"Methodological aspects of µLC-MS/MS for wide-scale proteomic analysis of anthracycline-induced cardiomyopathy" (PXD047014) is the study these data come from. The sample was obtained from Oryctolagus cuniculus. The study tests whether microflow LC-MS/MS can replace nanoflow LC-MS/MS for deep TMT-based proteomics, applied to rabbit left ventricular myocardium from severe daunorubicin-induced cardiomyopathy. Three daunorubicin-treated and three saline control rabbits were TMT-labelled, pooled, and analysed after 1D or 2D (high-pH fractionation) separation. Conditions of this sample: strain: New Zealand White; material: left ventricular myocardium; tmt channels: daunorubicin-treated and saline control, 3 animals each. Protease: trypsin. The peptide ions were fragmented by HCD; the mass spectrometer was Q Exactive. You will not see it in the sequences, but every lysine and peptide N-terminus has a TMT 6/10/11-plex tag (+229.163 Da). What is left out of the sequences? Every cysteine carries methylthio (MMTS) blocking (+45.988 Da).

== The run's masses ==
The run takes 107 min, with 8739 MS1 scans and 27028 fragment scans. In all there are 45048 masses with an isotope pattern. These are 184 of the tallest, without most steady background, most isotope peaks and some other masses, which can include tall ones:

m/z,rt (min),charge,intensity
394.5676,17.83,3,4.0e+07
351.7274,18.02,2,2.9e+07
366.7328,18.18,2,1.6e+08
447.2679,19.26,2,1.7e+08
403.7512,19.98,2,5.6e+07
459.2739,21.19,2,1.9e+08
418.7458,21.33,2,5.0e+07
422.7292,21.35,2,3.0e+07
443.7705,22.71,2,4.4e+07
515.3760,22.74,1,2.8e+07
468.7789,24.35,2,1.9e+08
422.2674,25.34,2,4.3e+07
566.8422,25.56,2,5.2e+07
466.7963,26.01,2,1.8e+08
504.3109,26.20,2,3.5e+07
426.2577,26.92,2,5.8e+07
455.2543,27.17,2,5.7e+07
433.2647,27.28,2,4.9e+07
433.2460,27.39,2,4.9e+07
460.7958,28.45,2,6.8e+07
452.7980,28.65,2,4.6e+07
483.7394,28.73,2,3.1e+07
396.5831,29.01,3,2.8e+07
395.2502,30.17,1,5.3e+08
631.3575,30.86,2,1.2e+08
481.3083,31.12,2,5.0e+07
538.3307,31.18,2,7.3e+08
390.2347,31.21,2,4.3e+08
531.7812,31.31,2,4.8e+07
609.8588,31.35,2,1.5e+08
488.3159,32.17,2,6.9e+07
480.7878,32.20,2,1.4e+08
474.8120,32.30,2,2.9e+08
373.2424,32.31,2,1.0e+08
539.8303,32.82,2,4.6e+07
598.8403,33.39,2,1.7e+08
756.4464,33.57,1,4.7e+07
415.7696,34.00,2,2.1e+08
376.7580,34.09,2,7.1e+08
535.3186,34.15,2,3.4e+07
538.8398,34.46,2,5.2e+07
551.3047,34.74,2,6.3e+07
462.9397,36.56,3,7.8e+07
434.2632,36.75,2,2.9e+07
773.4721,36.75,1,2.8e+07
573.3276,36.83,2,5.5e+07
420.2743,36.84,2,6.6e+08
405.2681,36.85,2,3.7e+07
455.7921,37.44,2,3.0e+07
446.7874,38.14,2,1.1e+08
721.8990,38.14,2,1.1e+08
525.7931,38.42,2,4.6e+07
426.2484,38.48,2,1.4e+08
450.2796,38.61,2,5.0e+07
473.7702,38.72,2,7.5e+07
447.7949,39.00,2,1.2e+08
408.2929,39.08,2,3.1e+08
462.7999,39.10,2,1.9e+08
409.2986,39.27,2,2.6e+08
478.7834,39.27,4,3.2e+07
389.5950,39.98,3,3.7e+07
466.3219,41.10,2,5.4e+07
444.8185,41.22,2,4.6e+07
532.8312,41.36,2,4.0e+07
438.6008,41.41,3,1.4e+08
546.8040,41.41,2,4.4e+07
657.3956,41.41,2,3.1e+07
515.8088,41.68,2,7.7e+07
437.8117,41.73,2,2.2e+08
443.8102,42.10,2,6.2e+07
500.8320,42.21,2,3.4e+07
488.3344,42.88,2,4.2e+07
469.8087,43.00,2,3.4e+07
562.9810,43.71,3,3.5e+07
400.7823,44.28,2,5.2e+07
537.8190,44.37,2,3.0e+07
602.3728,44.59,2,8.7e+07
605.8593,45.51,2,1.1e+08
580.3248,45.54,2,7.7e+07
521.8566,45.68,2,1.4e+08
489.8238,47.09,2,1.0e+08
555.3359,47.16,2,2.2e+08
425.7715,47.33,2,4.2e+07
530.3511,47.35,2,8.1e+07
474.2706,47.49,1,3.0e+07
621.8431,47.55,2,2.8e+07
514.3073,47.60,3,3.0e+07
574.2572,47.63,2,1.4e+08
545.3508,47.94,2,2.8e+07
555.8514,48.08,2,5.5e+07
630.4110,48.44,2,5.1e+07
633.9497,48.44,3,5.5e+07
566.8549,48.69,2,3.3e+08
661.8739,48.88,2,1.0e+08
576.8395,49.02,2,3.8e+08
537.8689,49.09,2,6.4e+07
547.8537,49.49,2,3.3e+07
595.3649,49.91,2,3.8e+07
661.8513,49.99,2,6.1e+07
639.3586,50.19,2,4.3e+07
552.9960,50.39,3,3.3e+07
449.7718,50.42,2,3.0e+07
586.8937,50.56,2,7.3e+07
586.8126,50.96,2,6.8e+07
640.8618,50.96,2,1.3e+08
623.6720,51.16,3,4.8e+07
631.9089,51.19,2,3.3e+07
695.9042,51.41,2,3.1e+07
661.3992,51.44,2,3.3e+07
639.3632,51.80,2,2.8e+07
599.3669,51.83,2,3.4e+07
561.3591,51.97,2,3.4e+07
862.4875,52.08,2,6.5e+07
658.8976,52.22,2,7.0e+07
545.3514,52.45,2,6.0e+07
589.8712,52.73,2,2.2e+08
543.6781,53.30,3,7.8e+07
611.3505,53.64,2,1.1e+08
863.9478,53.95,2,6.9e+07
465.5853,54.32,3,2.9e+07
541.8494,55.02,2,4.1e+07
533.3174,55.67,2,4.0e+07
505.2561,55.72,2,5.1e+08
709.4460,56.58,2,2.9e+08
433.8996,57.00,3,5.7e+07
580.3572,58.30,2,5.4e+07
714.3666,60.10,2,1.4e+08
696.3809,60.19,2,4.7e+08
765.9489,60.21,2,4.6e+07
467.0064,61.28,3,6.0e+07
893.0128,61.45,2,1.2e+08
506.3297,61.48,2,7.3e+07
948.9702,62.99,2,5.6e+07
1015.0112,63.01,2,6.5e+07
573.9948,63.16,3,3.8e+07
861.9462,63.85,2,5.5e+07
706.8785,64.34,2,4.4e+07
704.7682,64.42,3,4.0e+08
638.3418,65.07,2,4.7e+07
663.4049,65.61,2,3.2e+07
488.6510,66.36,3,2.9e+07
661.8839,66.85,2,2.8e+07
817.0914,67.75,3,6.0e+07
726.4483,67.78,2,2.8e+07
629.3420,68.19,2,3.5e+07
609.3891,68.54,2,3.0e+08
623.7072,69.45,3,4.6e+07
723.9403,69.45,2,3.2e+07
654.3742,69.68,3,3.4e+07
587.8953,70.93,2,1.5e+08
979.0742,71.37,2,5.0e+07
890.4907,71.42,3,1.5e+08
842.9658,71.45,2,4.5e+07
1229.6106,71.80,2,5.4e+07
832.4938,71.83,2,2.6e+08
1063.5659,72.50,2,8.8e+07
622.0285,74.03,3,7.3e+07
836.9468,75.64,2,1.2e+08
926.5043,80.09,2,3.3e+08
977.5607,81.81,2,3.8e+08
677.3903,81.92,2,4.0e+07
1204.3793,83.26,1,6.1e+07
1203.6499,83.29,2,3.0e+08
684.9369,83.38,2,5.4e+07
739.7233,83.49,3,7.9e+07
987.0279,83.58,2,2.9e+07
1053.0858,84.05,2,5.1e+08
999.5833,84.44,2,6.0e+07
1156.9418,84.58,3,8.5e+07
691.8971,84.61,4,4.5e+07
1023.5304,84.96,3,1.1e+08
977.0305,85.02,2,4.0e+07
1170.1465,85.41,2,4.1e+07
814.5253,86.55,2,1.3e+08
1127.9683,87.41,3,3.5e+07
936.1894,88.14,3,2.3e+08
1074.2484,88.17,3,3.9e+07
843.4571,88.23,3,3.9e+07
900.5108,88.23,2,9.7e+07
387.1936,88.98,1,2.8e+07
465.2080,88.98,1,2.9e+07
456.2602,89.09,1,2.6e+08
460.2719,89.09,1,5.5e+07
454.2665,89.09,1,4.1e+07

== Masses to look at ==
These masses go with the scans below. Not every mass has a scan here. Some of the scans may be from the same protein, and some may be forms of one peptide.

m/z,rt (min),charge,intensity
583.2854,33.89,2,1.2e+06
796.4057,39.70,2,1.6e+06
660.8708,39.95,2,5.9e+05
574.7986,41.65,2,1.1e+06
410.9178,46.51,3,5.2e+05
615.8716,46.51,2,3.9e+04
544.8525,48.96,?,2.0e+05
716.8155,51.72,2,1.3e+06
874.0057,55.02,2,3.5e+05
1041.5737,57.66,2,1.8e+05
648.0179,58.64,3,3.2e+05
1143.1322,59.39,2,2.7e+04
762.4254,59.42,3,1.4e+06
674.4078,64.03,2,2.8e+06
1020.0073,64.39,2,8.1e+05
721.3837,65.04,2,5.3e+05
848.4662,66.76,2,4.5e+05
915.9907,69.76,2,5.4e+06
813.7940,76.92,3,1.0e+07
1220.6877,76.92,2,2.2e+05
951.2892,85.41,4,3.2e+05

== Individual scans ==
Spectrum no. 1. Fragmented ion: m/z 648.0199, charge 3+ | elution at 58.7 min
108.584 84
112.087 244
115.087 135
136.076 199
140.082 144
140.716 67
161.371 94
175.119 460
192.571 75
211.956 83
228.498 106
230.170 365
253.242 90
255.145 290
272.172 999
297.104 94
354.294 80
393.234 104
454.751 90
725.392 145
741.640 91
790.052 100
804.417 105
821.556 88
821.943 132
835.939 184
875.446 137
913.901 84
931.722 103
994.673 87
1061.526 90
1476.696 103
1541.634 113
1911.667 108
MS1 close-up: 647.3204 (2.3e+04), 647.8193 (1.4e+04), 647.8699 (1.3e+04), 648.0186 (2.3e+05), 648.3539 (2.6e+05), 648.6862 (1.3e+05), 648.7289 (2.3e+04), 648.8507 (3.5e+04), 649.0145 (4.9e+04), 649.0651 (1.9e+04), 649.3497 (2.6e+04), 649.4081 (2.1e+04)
Best candidate: YFYTAVSRPGLGEPR
Match probability: 90%
Fragment matches: 112.087 = immonium R-NH3; 136.076 = immonium Y; 175.119 = y1; 230.170 = intact tag; 255.145 = y2-NH3; 272.172 = y2; 393.234 = b1; 725.392 = y7; 804.417 = b4; 835.939 = b13(2+); 875.446 = b5

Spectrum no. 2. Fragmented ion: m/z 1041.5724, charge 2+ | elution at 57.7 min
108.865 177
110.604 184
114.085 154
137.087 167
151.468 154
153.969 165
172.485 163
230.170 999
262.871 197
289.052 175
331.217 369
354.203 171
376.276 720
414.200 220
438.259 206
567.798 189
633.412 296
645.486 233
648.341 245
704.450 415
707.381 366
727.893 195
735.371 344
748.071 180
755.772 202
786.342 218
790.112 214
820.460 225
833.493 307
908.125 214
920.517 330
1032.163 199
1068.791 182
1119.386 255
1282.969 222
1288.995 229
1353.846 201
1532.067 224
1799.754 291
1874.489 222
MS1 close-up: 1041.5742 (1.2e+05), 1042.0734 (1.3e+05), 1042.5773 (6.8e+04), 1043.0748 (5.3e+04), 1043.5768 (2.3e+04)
Best candidate: TTSESISNLSEAGSIK
Match probability: 99%
Fragment matches: 230.170 = intact tag; 331.217 = b1; 376.276 = y1; 633.412 = y4; 648.341 = b4; 704.450 = y5; 707.381 = a5; 735.371 = b5; 833.493 = y6; 920.517 = y7

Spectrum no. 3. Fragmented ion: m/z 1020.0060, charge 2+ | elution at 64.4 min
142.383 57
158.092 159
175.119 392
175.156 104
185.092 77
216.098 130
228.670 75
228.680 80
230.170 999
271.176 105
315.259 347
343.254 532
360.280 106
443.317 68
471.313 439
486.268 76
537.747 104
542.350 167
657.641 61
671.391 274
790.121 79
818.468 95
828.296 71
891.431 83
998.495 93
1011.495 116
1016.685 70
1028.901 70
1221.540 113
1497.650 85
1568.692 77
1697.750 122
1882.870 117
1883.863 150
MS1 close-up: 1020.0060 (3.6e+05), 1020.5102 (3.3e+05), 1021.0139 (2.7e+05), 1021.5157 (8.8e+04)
Best candidate: LQAECANSETTISQLR
Match probability: 90%
Fragment matches: 158.092 = y1-NH3; 175.119 = y1; 216.098 = internal-SQ; 230.170 = intact tag; 271.176 = y2-NH3; 315.259 = a1; 343.254 = b1; 443.317 = a2; 471.313 = b2; 486.268 = y4-NH3; 542.350 = b3; 671.391 = b4; 818.468 = y7; 891.431 = b6; 1011.495 = precursor-NH3(2+); 1221.540 = b9; 1497.650 = y13; 1568.692 = y14

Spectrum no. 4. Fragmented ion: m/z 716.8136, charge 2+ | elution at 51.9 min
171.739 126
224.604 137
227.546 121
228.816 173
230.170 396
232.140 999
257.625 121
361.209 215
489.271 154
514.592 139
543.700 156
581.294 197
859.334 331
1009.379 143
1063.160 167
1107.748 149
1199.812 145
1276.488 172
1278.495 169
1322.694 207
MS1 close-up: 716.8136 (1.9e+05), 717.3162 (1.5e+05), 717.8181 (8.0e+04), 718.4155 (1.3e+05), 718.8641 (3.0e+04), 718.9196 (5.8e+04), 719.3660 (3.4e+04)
Best candidate: MYGCEVGADGR
Match probability: 90%
Fragment matches: 230.170 = intact tag; 232.140 = y2; 361.209 = b1; 581.294 = b3; 859.334 = b5

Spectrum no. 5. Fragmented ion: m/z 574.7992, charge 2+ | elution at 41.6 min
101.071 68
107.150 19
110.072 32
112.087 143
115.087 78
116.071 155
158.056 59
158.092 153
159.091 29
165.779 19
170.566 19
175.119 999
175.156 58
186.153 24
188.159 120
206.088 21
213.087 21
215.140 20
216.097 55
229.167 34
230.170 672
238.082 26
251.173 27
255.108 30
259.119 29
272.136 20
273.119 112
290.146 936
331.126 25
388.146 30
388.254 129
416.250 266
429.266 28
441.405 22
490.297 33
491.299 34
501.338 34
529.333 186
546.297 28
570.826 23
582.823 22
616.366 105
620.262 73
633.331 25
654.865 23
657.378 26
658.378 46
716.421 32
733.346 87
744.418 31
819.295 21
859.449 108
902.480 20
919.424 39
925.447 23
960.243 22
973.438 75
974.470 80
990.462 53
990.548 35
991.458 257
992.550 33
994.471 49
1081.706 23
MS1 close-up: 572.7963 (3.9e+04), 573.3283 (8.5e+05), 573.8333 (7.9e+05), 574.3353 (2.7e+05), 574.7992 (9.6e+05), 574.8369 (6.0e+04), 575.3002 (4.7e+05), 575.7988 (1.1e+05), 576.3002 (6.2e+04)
Best candidate: WLSQDDR
Match probability: 98%
Fragment matches: 101.071 = immonium Q; 112.087 = immonium R-NH3; 158.092 = y1-NH3; 159.091 = immonium W; 175.119 = y1; 216.097 = internal-SQ; 230.170 = intact tag; 272.136 = y2-H2O; 273.119 = y2-NH3; 290.146 = y2; 331.126 = internal-SQD; 388.146 = y3-NH3; 388.254 = a1; 416.250 = b1; 501.338 = a2; 529.333 = b2; 616.366 = b3; 620.262 = y5; 733.346 = y6; 744.418 = b4; 859.449 = b5; 974.470 = b6

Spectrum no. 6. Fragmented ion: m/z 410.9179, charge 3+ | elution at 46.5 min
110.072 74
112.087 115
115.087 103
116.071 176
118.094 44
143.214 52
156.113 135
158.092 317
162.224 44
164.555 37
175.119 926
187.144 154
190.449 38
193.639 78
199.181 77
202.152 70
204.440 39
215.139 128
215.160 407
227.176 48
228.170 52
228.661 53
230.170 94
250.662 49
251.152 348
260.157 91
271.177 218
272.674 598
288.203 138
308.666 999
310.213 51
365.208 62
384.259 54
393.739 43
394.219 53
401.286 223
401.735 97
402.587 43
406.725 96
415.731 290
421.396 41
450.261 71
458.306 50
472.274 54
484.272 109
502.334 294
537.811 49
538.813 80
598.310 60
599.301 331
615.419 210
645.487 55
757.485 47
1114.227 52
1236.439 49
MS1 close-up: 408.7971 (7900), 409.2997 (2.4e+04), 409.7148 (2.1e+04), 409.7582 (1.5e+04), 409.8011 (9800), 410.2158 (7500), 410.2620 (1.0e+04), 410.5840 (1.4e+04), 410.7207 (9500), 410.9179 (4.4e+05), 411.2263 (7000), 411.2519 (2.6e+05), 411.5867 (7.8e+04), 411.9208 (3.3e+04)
Best candidate: RDDITLLR
Match probability: 99%
Fragment matches: 112.087 = immonium R-NH3; 158.092 = y1-NH3; 175.119 = y1; 187.144 = internal-IT-CO; 193.639 = b1(2+); 199.181 = internal-LL-CO; 215.139 = internal-IT; 227.176 = internal-LL; 230.170 = intact tag; 251.152 = b2(2+); 271.177 = y2-NH3; 288.203 = y2; 308.666 = b3(2+); 365.208 = b4(2+); 384.259 = y3-NH3; 401.286 = y3; 406.725 = b5-H2O(2+); 415.731 = b5(2+); 472.274 = b6(2+); 484.272 = b2-NH3; 502.334 = y4; 598.310 = b3-H2O; 599.301 = b3-NH3; 615.419 = y5

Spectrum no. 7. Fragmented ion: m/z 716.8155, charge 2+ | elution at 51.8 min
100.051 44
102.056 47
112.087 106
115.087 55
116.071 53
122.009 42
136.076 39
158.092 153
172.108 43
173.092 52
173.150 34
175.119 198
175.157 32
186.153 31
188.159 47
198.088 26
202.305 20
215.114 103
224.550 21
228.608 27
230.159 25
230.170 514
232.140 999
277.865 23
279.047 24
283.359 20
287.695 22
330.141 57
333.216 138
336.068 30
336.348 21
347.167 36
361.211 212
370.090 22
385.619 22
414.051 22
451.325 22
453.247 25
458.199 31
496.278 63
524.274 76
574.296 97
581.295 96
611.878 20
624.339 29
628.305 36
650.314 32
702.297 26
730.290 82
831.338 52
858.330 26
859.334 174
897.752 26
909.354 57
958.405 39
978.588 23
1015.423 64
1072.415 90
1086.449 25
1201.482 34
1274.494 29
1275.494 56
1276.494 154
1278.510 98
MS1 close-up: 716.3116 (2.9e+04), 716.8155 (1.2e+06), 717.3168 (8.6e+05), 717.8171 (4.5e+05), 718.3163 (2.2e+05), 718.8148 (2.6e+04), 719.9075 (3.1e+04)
The same precursor as scan 4 and at about the same time. The peaks in common include scan 4's b1, b3, b5 and y2.
Best candidate: MYGCEVGADGR
Match probability: 99%
Fragment matches: 102.056 = immonium E; 112.087 = immonium R-NH3; 136.076 = immonium Y; 158.092 = y1-NH3; 175.119 = y1; 215.114 = y2-NH3; 230.170 = intact tag; 232.140 = y2; 279.047 = internal-CE; 330.141 = y3-NH3; 333.216 = a1; 336.068 = internal-GCE; 347.167 = y3; 361.211 = b1; 370.090 = internal-YGC; 458.199 = y5-NH3; 496.278 = a2; 524.274 = b2; 574.296 = y6; 581.295 = b3; 702.297 = a4; 730.290 = b4; 831.338 = a5; 859.334 = b5; 909.354 = y9; 958.405 = b6; 1015.423 = b7; 1072.415 = y10; 1201.482 = b9

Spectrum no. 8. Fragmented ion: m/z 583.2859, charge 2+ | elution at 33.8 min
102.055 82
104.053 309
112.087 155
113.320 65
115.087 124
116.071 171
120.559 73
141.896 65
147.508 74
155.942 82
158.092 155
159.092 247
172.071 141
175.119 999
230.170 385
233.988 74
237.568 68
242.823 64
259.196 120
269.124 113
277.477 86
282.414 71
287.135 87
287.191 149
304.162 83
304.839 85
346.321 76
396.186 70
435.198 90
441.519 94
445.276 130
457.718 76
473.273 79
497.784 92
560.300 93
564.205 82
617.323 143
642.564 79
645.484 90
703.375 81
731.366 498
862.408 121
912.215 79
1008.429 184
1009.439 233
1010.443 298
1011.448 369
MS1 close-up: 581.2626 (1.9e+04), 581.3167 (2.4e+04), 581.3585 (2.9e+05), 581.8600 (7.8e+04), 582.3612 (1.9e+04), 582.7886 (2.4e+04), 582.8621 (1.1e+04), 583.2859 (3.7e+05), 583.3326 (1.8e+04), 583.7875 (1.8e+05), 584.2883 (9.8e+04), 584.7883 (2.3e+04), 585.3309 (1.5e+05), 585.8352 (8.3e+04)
Best candidate: GWSGNMER
Match probability: 99%
Fragment matches: 102.055 = immonium E; 104.053 = immonium M; 112.087 = immonium R-NH3; 158.092 = y1-NH3; 159.092 = immonium W; 172.071 = internal-GN; 175.119 = y1; 230.170 = intact tag; 259.196 = a1; 287.135 = y2-NH3; 287.191 = b1; 304.162 = y2; 435.198 = y3; 445.276 = a2; 473.273 = b2; 560.300 = b3; 617.323 = b4; 703.375 = a5; 731.366 = b5; 862.408 = b6

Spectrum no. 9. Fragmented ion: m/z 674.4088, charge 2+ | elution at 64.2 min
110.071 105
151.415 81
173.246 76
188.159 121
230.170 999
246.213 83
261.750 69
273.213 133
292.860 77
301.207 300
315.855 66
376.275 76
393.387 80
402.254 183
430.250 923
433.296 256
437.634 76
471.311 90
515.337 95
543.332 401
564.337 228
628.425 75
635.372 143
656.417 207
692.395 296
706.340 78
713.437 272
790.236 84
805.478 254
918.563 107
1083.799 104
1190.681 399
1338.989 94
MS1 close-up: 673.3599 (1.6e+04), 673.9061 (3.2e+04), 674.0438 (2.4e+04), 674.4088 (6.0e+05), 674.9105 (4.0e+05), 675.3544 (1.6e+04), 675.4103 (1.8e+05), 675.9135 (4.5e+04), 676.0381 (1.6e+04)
Best candidate: AEILGAMGK
Match probability: 99%
Fragment matches: 230.170 = intact tag; 273.213 = a1; 301.207 = b1; 376.275 = y1; 402.254 = a2; 430.250 = b2; 433.296 = y2; 515.337 = a3; 543.332 = b3; 564.337 = y3; 628.425 = a4; 635.372 = y4; 656.417 = b4; 692.395 = y5; 713.437 = b5; 805.478 = y6; 918.563 = y7

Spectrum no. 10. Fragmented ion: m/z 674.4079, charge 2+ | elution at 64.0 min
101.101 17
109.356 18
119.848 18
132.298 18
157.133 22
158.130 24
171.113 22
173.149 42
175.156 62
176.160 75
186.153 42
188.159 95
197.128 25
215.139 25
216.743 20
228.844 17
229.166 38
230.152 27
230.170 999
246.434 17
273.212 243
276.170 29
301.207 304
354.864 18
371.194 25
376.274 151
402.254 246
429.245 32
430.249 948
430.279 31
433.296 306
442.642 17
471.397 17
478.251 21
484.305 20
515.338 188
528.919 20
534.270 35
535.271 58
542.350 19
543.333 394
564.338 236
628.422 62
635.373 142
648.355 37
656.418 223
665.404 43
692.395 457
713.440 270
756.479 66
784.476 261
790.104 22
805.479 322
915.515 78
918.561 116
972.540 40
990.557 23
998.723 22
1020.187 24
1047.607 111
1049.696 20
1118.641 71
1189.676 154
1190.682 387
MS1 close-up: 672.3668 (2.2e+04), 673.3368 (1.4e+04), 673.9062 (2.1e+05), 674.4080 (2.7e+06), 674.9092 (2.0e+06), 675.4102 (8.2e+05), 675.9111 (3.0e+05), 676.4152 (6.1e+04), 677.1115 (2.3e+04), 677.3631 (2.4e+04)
The same precursor as scan 9 and at about the same time. Recurring here: scan 9's b5, y1, y2, y3, y4, y5, y6 and y7.
Best candidate: AEILGAMGK
Match probability: 99%
Fragment matches: 171.113 = internal-LG; 230.170 = intact tag; 273.212 = a1; 301.207 = b1; 376.274 = y1; 402.254 = a2; 430.249 = b2; 433.296 = y2; 515.338 = a3; 543.333 = b3; 564.338 = y3; 628.422 = a4; 635.373 = y4; 656.418 = b4; 665.404 = precursor-H2O(2+); 692.395 = y5; 713.440 = b5; 756.479 = a6; 784.476 = b6; 805.479 = y6; 915.515 = b7; 918.561 = y7; 972.540 = b8; 1047.607 = y8

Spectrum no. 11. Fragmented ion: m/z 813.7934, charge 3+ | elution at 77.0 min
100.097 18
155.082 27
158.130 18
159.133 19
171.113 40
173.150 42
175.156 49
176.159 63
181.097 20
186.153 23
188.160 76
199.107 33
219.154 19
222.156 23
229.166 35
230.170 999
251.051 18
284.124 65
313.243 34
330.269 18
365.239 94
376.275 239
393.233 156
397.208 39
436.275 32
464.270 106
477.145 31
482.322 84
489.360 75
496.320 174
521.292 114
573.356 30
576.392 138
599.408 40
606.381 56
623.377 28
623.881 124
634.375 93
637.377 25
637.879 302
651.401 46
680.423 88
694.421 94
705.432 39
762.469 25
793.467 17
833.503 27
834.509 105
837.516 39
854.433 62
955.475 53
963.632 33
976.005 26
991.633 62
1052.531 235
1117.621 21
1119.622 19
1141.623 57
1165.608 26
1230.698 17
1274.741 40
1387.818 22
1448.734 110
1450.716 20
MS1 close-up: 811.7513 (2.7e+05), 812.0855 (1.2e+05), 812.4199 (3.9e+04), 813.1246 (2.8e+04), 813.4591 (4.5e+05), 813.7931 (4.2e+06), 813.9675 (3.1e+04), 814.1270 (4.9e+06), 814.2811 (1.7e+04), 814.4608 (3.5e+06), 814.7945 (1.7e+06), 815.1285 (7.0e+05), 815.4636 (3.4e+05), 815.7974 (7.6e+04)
Best candidate: YAGLKPGELPTCESLK
Match probability: 99%
Fragment matches: 155.082 = internal-PG; 171.113 = internal-GL; 181.097 = internal-PT-H2O; 199.107 = internal-PT; 230.170 = intact tag; 251.051 = internal-TC; 284.124 = internal-PGE; 365.239 = a1; 376.275 = y1; 393.233 = b1; 397.208 = internal-PGEL; 436.275 = a2; 464.270 = b2; 477.145 = internal-PTCE; 489.360 = y2; 496.320 = b5(2+); 521.292 = b3; 573.356 = b7(2+); 576.392 = y3; 599.408 = internal-AGLK; 606.381 = a4; 634.375 = b4; 637.879 = b8(2+); 694.421 = b9(2+); 705.432 = y4; 793.467 = b11(2+); 854.433 = y5; 955.475 = y6; 963.632 = a5; 976.005 = b14(2+); 991.633 = b5; 1052.531 = y7; 1165.608 = y8; 1274.741 = b8; 1448.734 = y11

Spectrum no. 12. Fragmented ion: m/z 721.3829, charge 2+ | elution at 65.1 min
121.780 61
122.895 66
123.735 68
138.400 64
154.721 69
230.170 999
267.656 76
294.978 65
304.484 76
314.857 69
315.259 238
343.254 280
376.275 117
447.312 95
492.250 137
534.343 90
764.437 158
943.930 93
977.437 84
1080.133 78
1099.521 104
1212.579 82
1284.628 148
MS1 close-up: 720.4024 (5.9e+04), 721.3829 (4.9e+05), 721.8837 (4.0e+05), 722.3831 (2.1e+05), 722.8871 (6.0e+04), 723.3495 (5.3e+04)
Best candidate: ICWTESAK
Match probability: 99%
Fragment matches: 230.170 = intact tag; 315.259 = a1; 343.254 = b1; 376.275 = y1; 447.312 = y2; 492.250 = b2; 534.343 = y3; 764.437 = y5; 977.437 = b6-H2O

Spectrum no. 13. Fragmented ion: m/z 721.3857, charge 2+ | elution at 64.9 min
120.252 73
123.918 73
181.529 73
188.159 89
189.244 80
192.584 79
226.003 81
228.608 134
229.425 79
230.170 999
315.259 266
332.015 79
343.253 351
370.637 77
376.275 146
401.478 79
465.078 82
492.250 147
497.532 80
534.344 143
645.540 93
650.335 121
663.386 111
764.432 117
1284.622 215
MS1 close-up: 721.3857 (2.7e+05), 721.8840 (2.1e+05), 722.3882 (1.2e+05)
The same precursor as scan 12 and at about the same time. The peaks in common include scan 12's b1, b2, y1, y3 and y5.
Best candidate: ICWTESAK
Match probability: 99%
Fragment matches: 230.170 = intact tag; 315.259 = a1; 343.253 = b1; 376.275 = y1; 492.250 = b2; 534.344 = y3; 650.335 = a3; 663.386 = y4; 764.432 = y5

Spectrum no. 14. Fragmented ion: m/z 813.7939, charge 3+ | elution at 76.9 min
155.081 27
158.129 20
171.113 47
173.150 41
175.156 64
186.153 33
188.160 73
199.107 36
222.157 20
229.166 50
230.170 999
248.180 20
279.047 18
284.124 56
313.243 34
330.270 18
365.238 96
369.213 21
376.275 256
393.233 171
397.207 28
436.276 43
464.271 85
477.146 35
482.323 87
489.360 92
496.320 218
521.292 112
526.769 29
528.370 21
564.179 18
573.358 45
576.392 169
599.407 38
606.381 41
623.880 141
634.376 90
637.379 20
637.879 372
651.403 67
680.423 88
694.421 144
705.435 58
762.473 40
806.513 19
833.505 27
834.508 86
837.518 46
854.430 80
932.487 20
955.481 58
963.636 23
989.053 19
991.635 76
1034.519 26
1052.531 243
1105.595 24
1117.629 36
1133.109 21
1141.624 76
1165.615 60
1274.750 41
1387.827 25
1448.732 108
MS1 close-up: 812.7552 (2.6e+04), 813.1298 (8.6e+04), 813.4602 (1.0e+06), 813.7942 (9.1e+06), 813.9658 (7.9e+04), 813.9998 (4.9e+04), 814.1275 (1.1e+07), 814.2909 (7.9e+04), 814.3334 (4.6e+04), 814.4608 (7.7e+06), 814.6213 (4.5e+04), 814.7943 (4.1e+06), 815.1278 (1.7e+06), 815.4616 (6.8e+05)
The same precursor as scan 11 and at about the same time. The peaks in common include scan 11's y2, y3, y4, y5, y6, y7, y8 and y11.
Best candidate: YAGLKPGELPTCESLK
Match probability: 99%
Fragment matches: 155.081 = internal-PG; 171.113 = internal-GL; 199.107 = internal-PT; 230.170 = intact tag; 279.047 = internal-CE; 284.124 = internal-PGE; 365.238 = a1; 376.275 = y1; 393.233 = b1; 397.207 = internal-PGEL; 436.276 = a2; 464.271 = b2; 477.146 = internal-PTCE; 489.360 = y2; 496.320 = b5(2+); 521.292 = b3; 526.769 = y7(2+); 528.370 = internal-GLK; 564.179 = internal-PTCES; 573.358 = b7(2+); 576.392 = y3; 599.407 = internal-AGLK; 606.381 = a4; 634.376 = b4; 637.879 = b8(2+); 694.421 = b9(2+); 705.435 = y4; 854.430 = y5; 932.487 = b13(2+); 955.481 = y6; 963.636 = a5; 991.635 = b5; 1034.519 = y7-H2O; 1052.531 = y7; 1165.615 = y8; 1274.750 = b8; 1387.827 = b9; 1448.732 = y11

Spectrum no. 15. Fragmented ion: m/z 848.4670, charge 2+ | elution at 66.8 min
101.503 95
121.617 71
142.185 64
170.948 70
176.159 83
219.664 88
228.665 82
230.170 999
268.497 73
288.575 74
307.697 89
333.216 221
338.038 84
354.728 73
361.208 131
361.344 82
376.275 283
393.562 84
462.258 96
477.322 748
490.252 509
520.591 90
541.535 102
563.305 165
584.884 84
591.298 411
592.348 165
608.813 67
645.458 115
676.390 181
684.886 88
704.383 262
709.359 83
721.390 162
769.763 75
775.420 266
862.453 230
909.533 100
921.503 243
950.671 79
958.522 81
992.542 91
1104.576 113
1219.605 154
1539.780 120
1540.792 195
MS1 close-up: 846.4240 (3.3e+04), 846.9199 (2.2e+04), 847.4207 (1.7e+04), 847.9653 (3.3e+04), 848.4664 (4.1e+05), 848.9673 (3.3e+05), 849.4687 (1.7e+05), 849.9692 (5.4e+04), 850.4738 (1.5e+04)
Best candidate: METLASLEDTK
Match probability: 99%
Fragment matches: 230.170 = intact tag; 333.216 = a1; 361.208 = b1; 376.275 = y1; 462.258 = a2; 477.322 = y2; 490.252 = b2; 563.305 = a3; 591.298 = b3; 592.348 = y3; 676.390 = a4; 704.383 = b4; 721.390 = y4; 775.420 = b5; 862.453 = b6; 921.503 = y6; 992.542 = y7; 1104.576 = b8; 1219.605 = b9

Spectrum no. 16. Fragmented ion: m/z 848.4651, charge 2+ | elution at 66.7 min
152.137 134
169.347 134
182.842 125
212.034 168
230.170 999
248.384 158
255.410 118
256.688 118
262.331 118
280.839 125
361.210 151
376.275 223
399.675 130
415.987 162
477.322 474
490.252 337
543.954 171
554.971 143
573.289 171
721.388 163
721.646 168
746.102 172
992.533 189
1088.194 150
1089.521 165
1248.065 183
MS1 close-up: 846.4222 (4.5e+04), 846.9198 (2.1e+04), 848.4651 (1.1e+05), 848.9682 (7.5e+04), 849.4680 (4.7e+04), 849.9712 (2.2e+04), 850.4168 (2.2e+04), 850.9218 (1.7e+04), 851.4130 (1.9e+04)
Same precursor as scan 15 and at about the same time. Recurring here: that scan's b1, b2, y1, y2 and y4.
Best candidate: METLASLEDTK
Match probability: 99%
Fragment matches: 230.170 = intact tag; 361.210 = b1; 376.275 = y1; 477.322 = y2; 490.252 = b2; 573.289 = b3-H2O; 721.388 = y4

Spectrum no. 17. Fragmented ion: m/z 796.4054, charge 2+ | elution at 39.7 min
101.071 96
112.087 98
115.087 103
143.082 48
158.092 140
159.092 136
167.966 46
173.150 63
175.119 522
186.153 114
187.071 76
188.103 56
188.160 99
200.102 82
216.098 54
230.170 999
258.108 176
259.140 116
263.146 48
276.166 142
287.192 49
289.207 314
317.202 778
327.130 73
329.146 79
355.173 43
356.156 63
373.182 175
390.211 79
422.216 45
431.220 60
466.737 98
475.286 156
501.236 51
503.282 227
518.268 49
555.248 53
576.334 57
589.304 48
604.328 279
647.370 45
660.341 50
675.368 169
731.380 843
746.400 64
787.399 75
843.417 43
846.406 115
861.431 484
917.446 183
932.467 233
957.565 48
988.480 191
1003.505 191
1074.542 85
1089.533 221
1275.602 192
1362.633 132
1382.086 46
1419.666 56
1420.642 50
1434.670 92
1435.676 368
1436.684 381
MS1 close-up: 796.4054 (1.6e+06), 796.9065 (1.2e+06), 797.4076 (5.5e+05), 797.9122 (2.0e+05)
Best candidate: SWTAADAAAQNTR
Match probability: 99%
Fragment matches: 101.071 = immonium Q; 112.087 = immonium R-NH3; 115.087 = internal-AA-CO; 143.082 = internal-AA; 158.092 = y1-NH3; 159.092 = immonium W; 175.119 = y1; 187.071 = internal-AD; 188.103 = internal-NT-CO; 200.102 = internal-AQ; 216.098 = internal-NT; 230.170 = intact tag; 258.108 = internal-AAD; 259.140 = y2-NH3; 276.166 = y2; 289.207 = a1; 317.202 = b1; 329.146 = internal-AADA; 373.182 = y3-NH3; 390.211 = y3; 475.286 = a2; 501.236 = y4-NH3; 503.282 = b2; 518.268 = y4; 576.334 = a3; 589.304 = y5; 604.328 = b3; 647.370 = a4; 660.341 = y6; 675.368 = b4; 731.380 = y7; 746.400 = b5; 787.399 = precursor-H2O(2+); 843.417 = b6-H2O; 846.406 = y8; 861.431 = b6; 917.446 = y9; 932.467 = b7; 988.480 = y10; 1003.505 = b8; 1074.542 = b9; 1089.533 = y11; 1275.602 = y12

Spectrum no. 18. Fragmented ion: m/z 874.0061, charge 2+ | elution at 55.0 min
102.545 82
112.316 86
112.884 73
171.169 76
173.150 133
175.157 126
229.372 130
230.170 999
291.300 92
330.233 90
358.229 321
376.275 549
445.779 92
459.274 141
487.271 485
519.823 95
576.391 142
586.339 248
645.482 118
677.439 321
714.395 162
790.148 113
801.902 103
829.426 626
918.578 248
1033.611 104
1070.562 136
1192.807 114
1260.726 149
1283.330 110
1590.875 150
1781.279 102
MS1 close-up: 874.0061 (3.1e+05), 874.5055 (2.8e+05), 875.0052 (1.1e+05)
Best candidate: QEVQDLQTSLK
Match probability: 99%
Fragment matches: 230.170 = intact tag; 330.233 = a1; 358.229 = b1; 376.275 = y1; 459.274 = a2; 487.271 = b2; 576.391 = y3; 586.339 = b3; 677.439 = y4; 714.395 = b4; 829.426 = b5; 918.578 = y6; 1033.611 = y7; 1070.562 = b7; 1260.726 = y9

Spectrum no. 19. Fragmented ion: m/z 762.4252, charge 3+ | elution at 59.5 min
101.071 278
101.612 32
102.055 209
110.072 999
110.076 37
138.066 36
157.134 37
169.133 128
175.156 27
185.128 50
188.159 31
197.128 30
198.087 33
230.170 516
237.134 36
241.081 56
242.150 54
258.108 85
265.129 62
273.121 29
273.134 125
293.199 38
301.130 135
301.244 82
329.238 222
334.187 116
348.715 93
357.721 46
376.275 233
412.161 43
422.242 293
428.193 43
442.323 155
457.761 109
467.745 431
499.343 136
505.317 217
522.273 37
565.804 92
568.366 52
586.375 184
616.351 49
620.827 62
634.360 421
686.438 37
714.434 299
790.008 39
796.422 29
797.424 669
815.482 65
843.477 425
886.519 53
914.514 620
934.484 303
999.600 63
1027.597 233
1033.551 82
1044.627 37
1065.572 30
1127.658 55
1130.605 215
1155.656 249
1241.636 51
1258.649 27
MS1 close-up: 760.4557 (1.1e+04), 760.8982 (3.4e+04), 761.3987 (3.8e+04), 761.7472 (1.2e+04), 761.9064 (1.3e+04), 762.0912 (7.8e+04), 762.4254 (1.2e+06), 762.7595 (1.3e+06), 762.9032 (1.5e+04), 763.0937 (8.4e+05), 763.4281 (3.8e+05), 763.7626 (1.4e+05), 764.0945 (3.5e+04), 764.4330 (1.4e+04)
Best candidate: VLGSQEALQPVHYEEK
Match probability: 99%
Fragment matches: 101.071 = immonium Q; 102.055 = immonium E; 110.072 = immonium H; 157.134 = internal-AL-CO; 169.133 = internal-PV-CO; 185.128 = internal-AL; 197.128 = internal-PV; 230.170 = intact tag; 237.134 = internal-VH; 242.150 = internal-LQ; 258.108 = internal-QE; 273.121 = internal-GSQ; 273.134 = internal-HY-CO; 301.130 = internal-HY; 301.244 = a1; 329.238 = b1; 334.187 = internal-PVH; 376.275 = y1; 442.323 = b2; 467.745 = y5(2+); 499.343 = b3; 505.317 = y2; 565.804 = y7(2+); 568.366 = b4-H2O; 586.375 = b4; 616.351 = y3-H2O; 620.827 = y8-H2O(2+); 634.360 = y3; 686.438 = a5; 714.434 = b5; 797.424 = y4; 815.482 = a6; 843.477 = b6; 886.519 = a7; 914.514 = b7; 934.484 = y5; 999.600 = a8; 1027.597 = b8; 1033.551 = y6; 1127.658 = a9; 1130.605 = y7; 1155.656 = b9; 1241.636 = y8-NH3

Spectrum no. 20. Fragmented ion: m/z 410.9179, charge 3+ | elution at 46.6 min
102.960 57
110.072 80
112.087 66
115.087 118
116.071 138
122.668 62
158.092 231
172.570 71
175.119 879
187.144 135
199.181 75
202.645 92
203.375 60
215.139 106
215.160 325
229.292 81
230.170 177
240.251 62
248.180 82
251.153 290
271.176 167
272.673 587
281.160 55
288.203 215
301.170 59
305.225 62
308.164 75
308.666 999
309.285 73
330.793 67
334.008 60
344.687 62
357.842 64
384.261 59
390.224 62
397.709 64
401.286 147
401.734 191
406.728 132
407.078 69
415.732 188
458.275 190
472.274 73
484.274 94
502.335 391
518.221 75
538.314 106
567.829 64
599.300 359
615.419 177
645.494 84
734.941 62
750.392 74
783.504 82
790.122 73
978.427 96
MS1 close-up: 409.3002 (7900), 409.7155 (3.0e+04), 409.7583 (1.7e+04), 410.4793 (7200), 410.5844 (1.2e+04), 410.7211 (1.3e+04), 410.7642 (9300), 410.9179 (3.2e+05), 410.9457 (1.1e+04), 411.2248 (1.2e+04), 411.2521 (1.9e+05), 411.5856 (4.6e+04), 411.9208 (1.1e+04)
Same precursor as scan 6 and at about the same time. The peaks in common include scan 6's b3(2+), b5(2+), b6(2+), y1, y2, y3, y4 and y5.
Best candidate: RDDITLLR
Match probability: 99%
Fragment matches: 112.087 = immonium R-NH3; 158.092 = y1-NH3; 175.119 = y1; 187.144 = internal-IT-CO; 215.139 = internal-IT; 230.170 = intact tag; 251.153 = b2(2+); 271.176 = y2-NH3; 288.203 = y2; 308.666 = b3(2+); 384.261 = y3-NH3; 401.286 = y3; 406.728 = b5-H2O(2+); 415.732 = b5(2+); 472.274 = b6(2+); 484.274 = b2-NH3; 502.335 = y4; 599.300 = b3-NH3; 615.419 = y5

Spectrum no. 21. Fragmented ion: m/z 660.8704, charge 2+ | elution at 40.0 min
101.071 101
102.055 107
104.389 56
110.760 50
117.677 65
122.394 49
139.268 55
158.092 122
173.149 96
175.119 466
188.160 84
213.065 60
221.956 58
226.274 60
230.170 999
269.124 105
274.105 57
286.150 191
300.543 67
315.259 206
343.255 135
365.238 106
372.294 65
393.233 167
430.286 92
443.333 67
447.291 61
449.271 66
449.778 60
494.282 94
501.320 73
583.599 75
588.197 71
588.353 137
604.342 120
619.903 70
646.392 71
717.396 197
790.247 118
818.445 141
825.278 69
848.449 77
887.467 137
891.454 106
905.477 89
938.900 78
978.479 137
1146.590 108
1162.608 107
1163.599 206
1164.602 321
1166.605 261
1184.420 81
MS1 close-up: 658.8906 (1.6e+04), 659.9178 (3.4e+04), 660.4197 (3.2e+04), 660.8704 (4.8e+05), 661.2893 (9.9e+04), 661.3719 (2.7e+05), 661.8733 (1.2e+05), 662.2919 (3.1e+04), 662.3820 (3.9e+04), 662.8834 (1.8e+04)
Best candidate: LSASETSLQR
Match probability: 99%
Fragment matches: 101.071 = immonium Q; 102.055 = immonium E; 158.092 = y1-NH3; 175.119 = y1; 230.170 = intact tag; 286.150 = y2-NH3; 315.259 = a1; 343.255 = b1; 430.286 = b2; 501.320 = b3; 588.353 = b4; 604.342 = y5; 717.396 = b5; 818.445 = b6; 887.467 = b7-H2O; 891.454 = y8; 905.477 = b7; 978.479 = y9

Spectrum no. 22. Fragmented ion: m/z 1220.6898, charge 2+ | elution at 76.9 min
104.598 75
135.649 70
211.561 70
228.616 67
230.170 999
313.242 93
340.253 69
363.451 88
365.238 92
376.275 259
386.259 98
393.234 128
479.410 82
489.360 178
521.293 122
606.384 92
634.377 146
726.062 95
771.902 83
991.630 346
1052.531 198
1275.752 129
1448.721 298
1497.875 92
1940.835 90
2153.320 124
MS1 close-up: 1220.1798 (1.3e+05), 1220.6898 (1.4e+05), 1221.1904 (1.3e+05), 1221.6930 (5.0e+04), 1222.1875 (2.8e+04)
Best candidate: YAGLKPGELPTCESLK selected as M+1
Match probability: 90%
Fragment matches: 230.170 = intact tag; 365.238 = a1; 376.275 = y1; 393.234 = b1; 489.360 = y2; 521.293 = b3; 606.384 = a4; 634.377 = b4; 991.630 = b5; 1052.531 = y7; 1448.721 = y11

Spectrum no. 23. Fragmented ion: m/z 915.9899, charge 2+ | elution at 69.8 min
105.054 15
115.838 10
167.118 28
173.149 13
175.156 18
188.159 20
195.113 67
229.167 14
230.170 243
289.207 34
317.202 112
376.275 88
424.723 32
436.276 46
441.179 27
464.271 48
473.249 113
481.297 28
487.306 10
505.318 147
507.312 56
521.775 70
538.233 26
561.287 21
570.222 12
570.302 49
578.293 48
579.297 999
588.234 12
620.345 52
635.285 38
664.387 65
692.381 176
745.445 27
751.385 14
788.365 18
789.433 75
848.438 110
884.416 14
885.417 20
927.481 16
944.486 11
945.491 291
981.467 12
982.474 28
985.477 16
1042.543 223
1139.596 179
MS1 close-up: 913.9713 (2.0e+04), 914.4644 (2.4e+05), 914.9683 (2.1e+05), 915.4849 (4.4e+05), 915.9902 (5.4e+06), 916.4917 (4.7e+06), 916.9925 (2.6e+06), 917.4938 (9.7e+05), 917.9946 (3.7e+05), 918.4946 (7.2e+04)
Best candidate: SFDIPPPPMDEK
Match probability: 99%
Fragment matches: 167.118 = internal-PP-CO; 195.113 = internal-PP; 230.170 = intact tag; 289.207 = a1; 317.202 = b1; 376.275 = y1; 436.276 = a2; 441.179 = internal-PPMD; 464.271 = b2; 473.249 = y6(2+); 487.306 = y2-H2O; 505.318 = y2; 521.775 = y7(2+); 538.233 = internal-PPPMD; 561.287 = b3-H2O; 570.222 = internal-PPMDE; 570.302 = y8(2+); 579.297 = b3; 620.345 = y3; 635.285 = internal-PPPPMD; 664.387 = a4; 692.381 = b4; 751.385 = y4; 789.433 = b5; 848.438 = y5; 927.481 = y6-H2O; 945.491 = y6; 1042.543 = y7; 1139.596 = y8

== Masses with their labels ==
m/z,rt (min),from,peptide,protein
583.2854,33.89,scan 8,GWSGNMER,HSP90B1
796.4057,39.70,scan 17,SWTAADAAAQNTR,a variant or close relative of RLA-A1
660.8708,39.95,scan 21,LSASETSLQR,EEA1
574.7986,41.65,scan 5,WLSQDDR,NDUFA10
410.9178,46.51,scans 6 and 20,RDDITLLR,EEA1
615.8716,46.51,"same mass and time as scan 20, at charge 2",RDDITLLR,EEA1
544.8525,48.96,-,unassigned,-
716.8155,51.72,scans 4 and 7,MYGCEVGADGR,RLA-A1
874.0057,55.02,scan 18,QEVQDLQTSLK,EEA1
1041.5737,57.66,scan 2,TTSESISNLSEAGSIK,CLIP1
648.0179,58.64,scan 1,YFYTAVSRPGLGEPR,RLA-A1
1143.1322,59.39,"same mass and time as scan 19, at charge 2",VLGSQEALQPVHYEEK,MAOB
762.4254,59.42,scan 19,VLGSQEALQPVHYEEK,MAOB
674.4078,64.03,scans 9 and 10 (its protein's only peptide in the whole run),AEILGAMGK,CHCHD7 (rests on one peptide)
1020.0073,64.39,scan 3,LQAECANSETTISQLR,EEA1
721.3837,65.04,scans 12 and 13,ICWTESAK,MAOB
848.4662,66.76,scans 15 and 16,METLASLEDTK,CLIP1
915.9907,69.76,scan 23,SFDIPPPPMDEK,PGAM2
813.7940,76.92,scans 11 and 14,YAGLKPGELPTCESLK,PGAM2
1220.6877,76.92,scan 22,YAGLKPGELPTCESLK selected as M+1,PGAM2
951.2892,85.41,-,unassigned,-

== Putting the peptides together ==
- Scans 1, 4, 7 and 17: 3 peptides of MHC class I antigen (RLA-A1, B5L654) or of its close relatives.
- Scans 2, 15 and 16: 2 peptides of CAP-Gly domain containing linker protein 1 (CLIP1, A0A5F9DA12). These scans cover residues 187-202 and 1053-1063 of its 1419 residues.
- Scans 3, 6, 18, 20 and 21: 4 peptides of Early endosome antigen 1 (EEA1, G1SWY6). These scans cover residues 82-100, 257-272 and 352-361 of its 1323 residues.
- Scans 11, 14, 22 and 23: 2 peptides of Phosphoglycerate mutase (PGAM2, G1U7S4). These scans cover residues 118-129 and 142-157 of its 253 residues.
- Scans 12, 13 and 19: 2 peptides of Amine oxidase (MAOB, A0A5F9CSX3). These scans cover residues 155-162 and 371-386 of its 530 residues.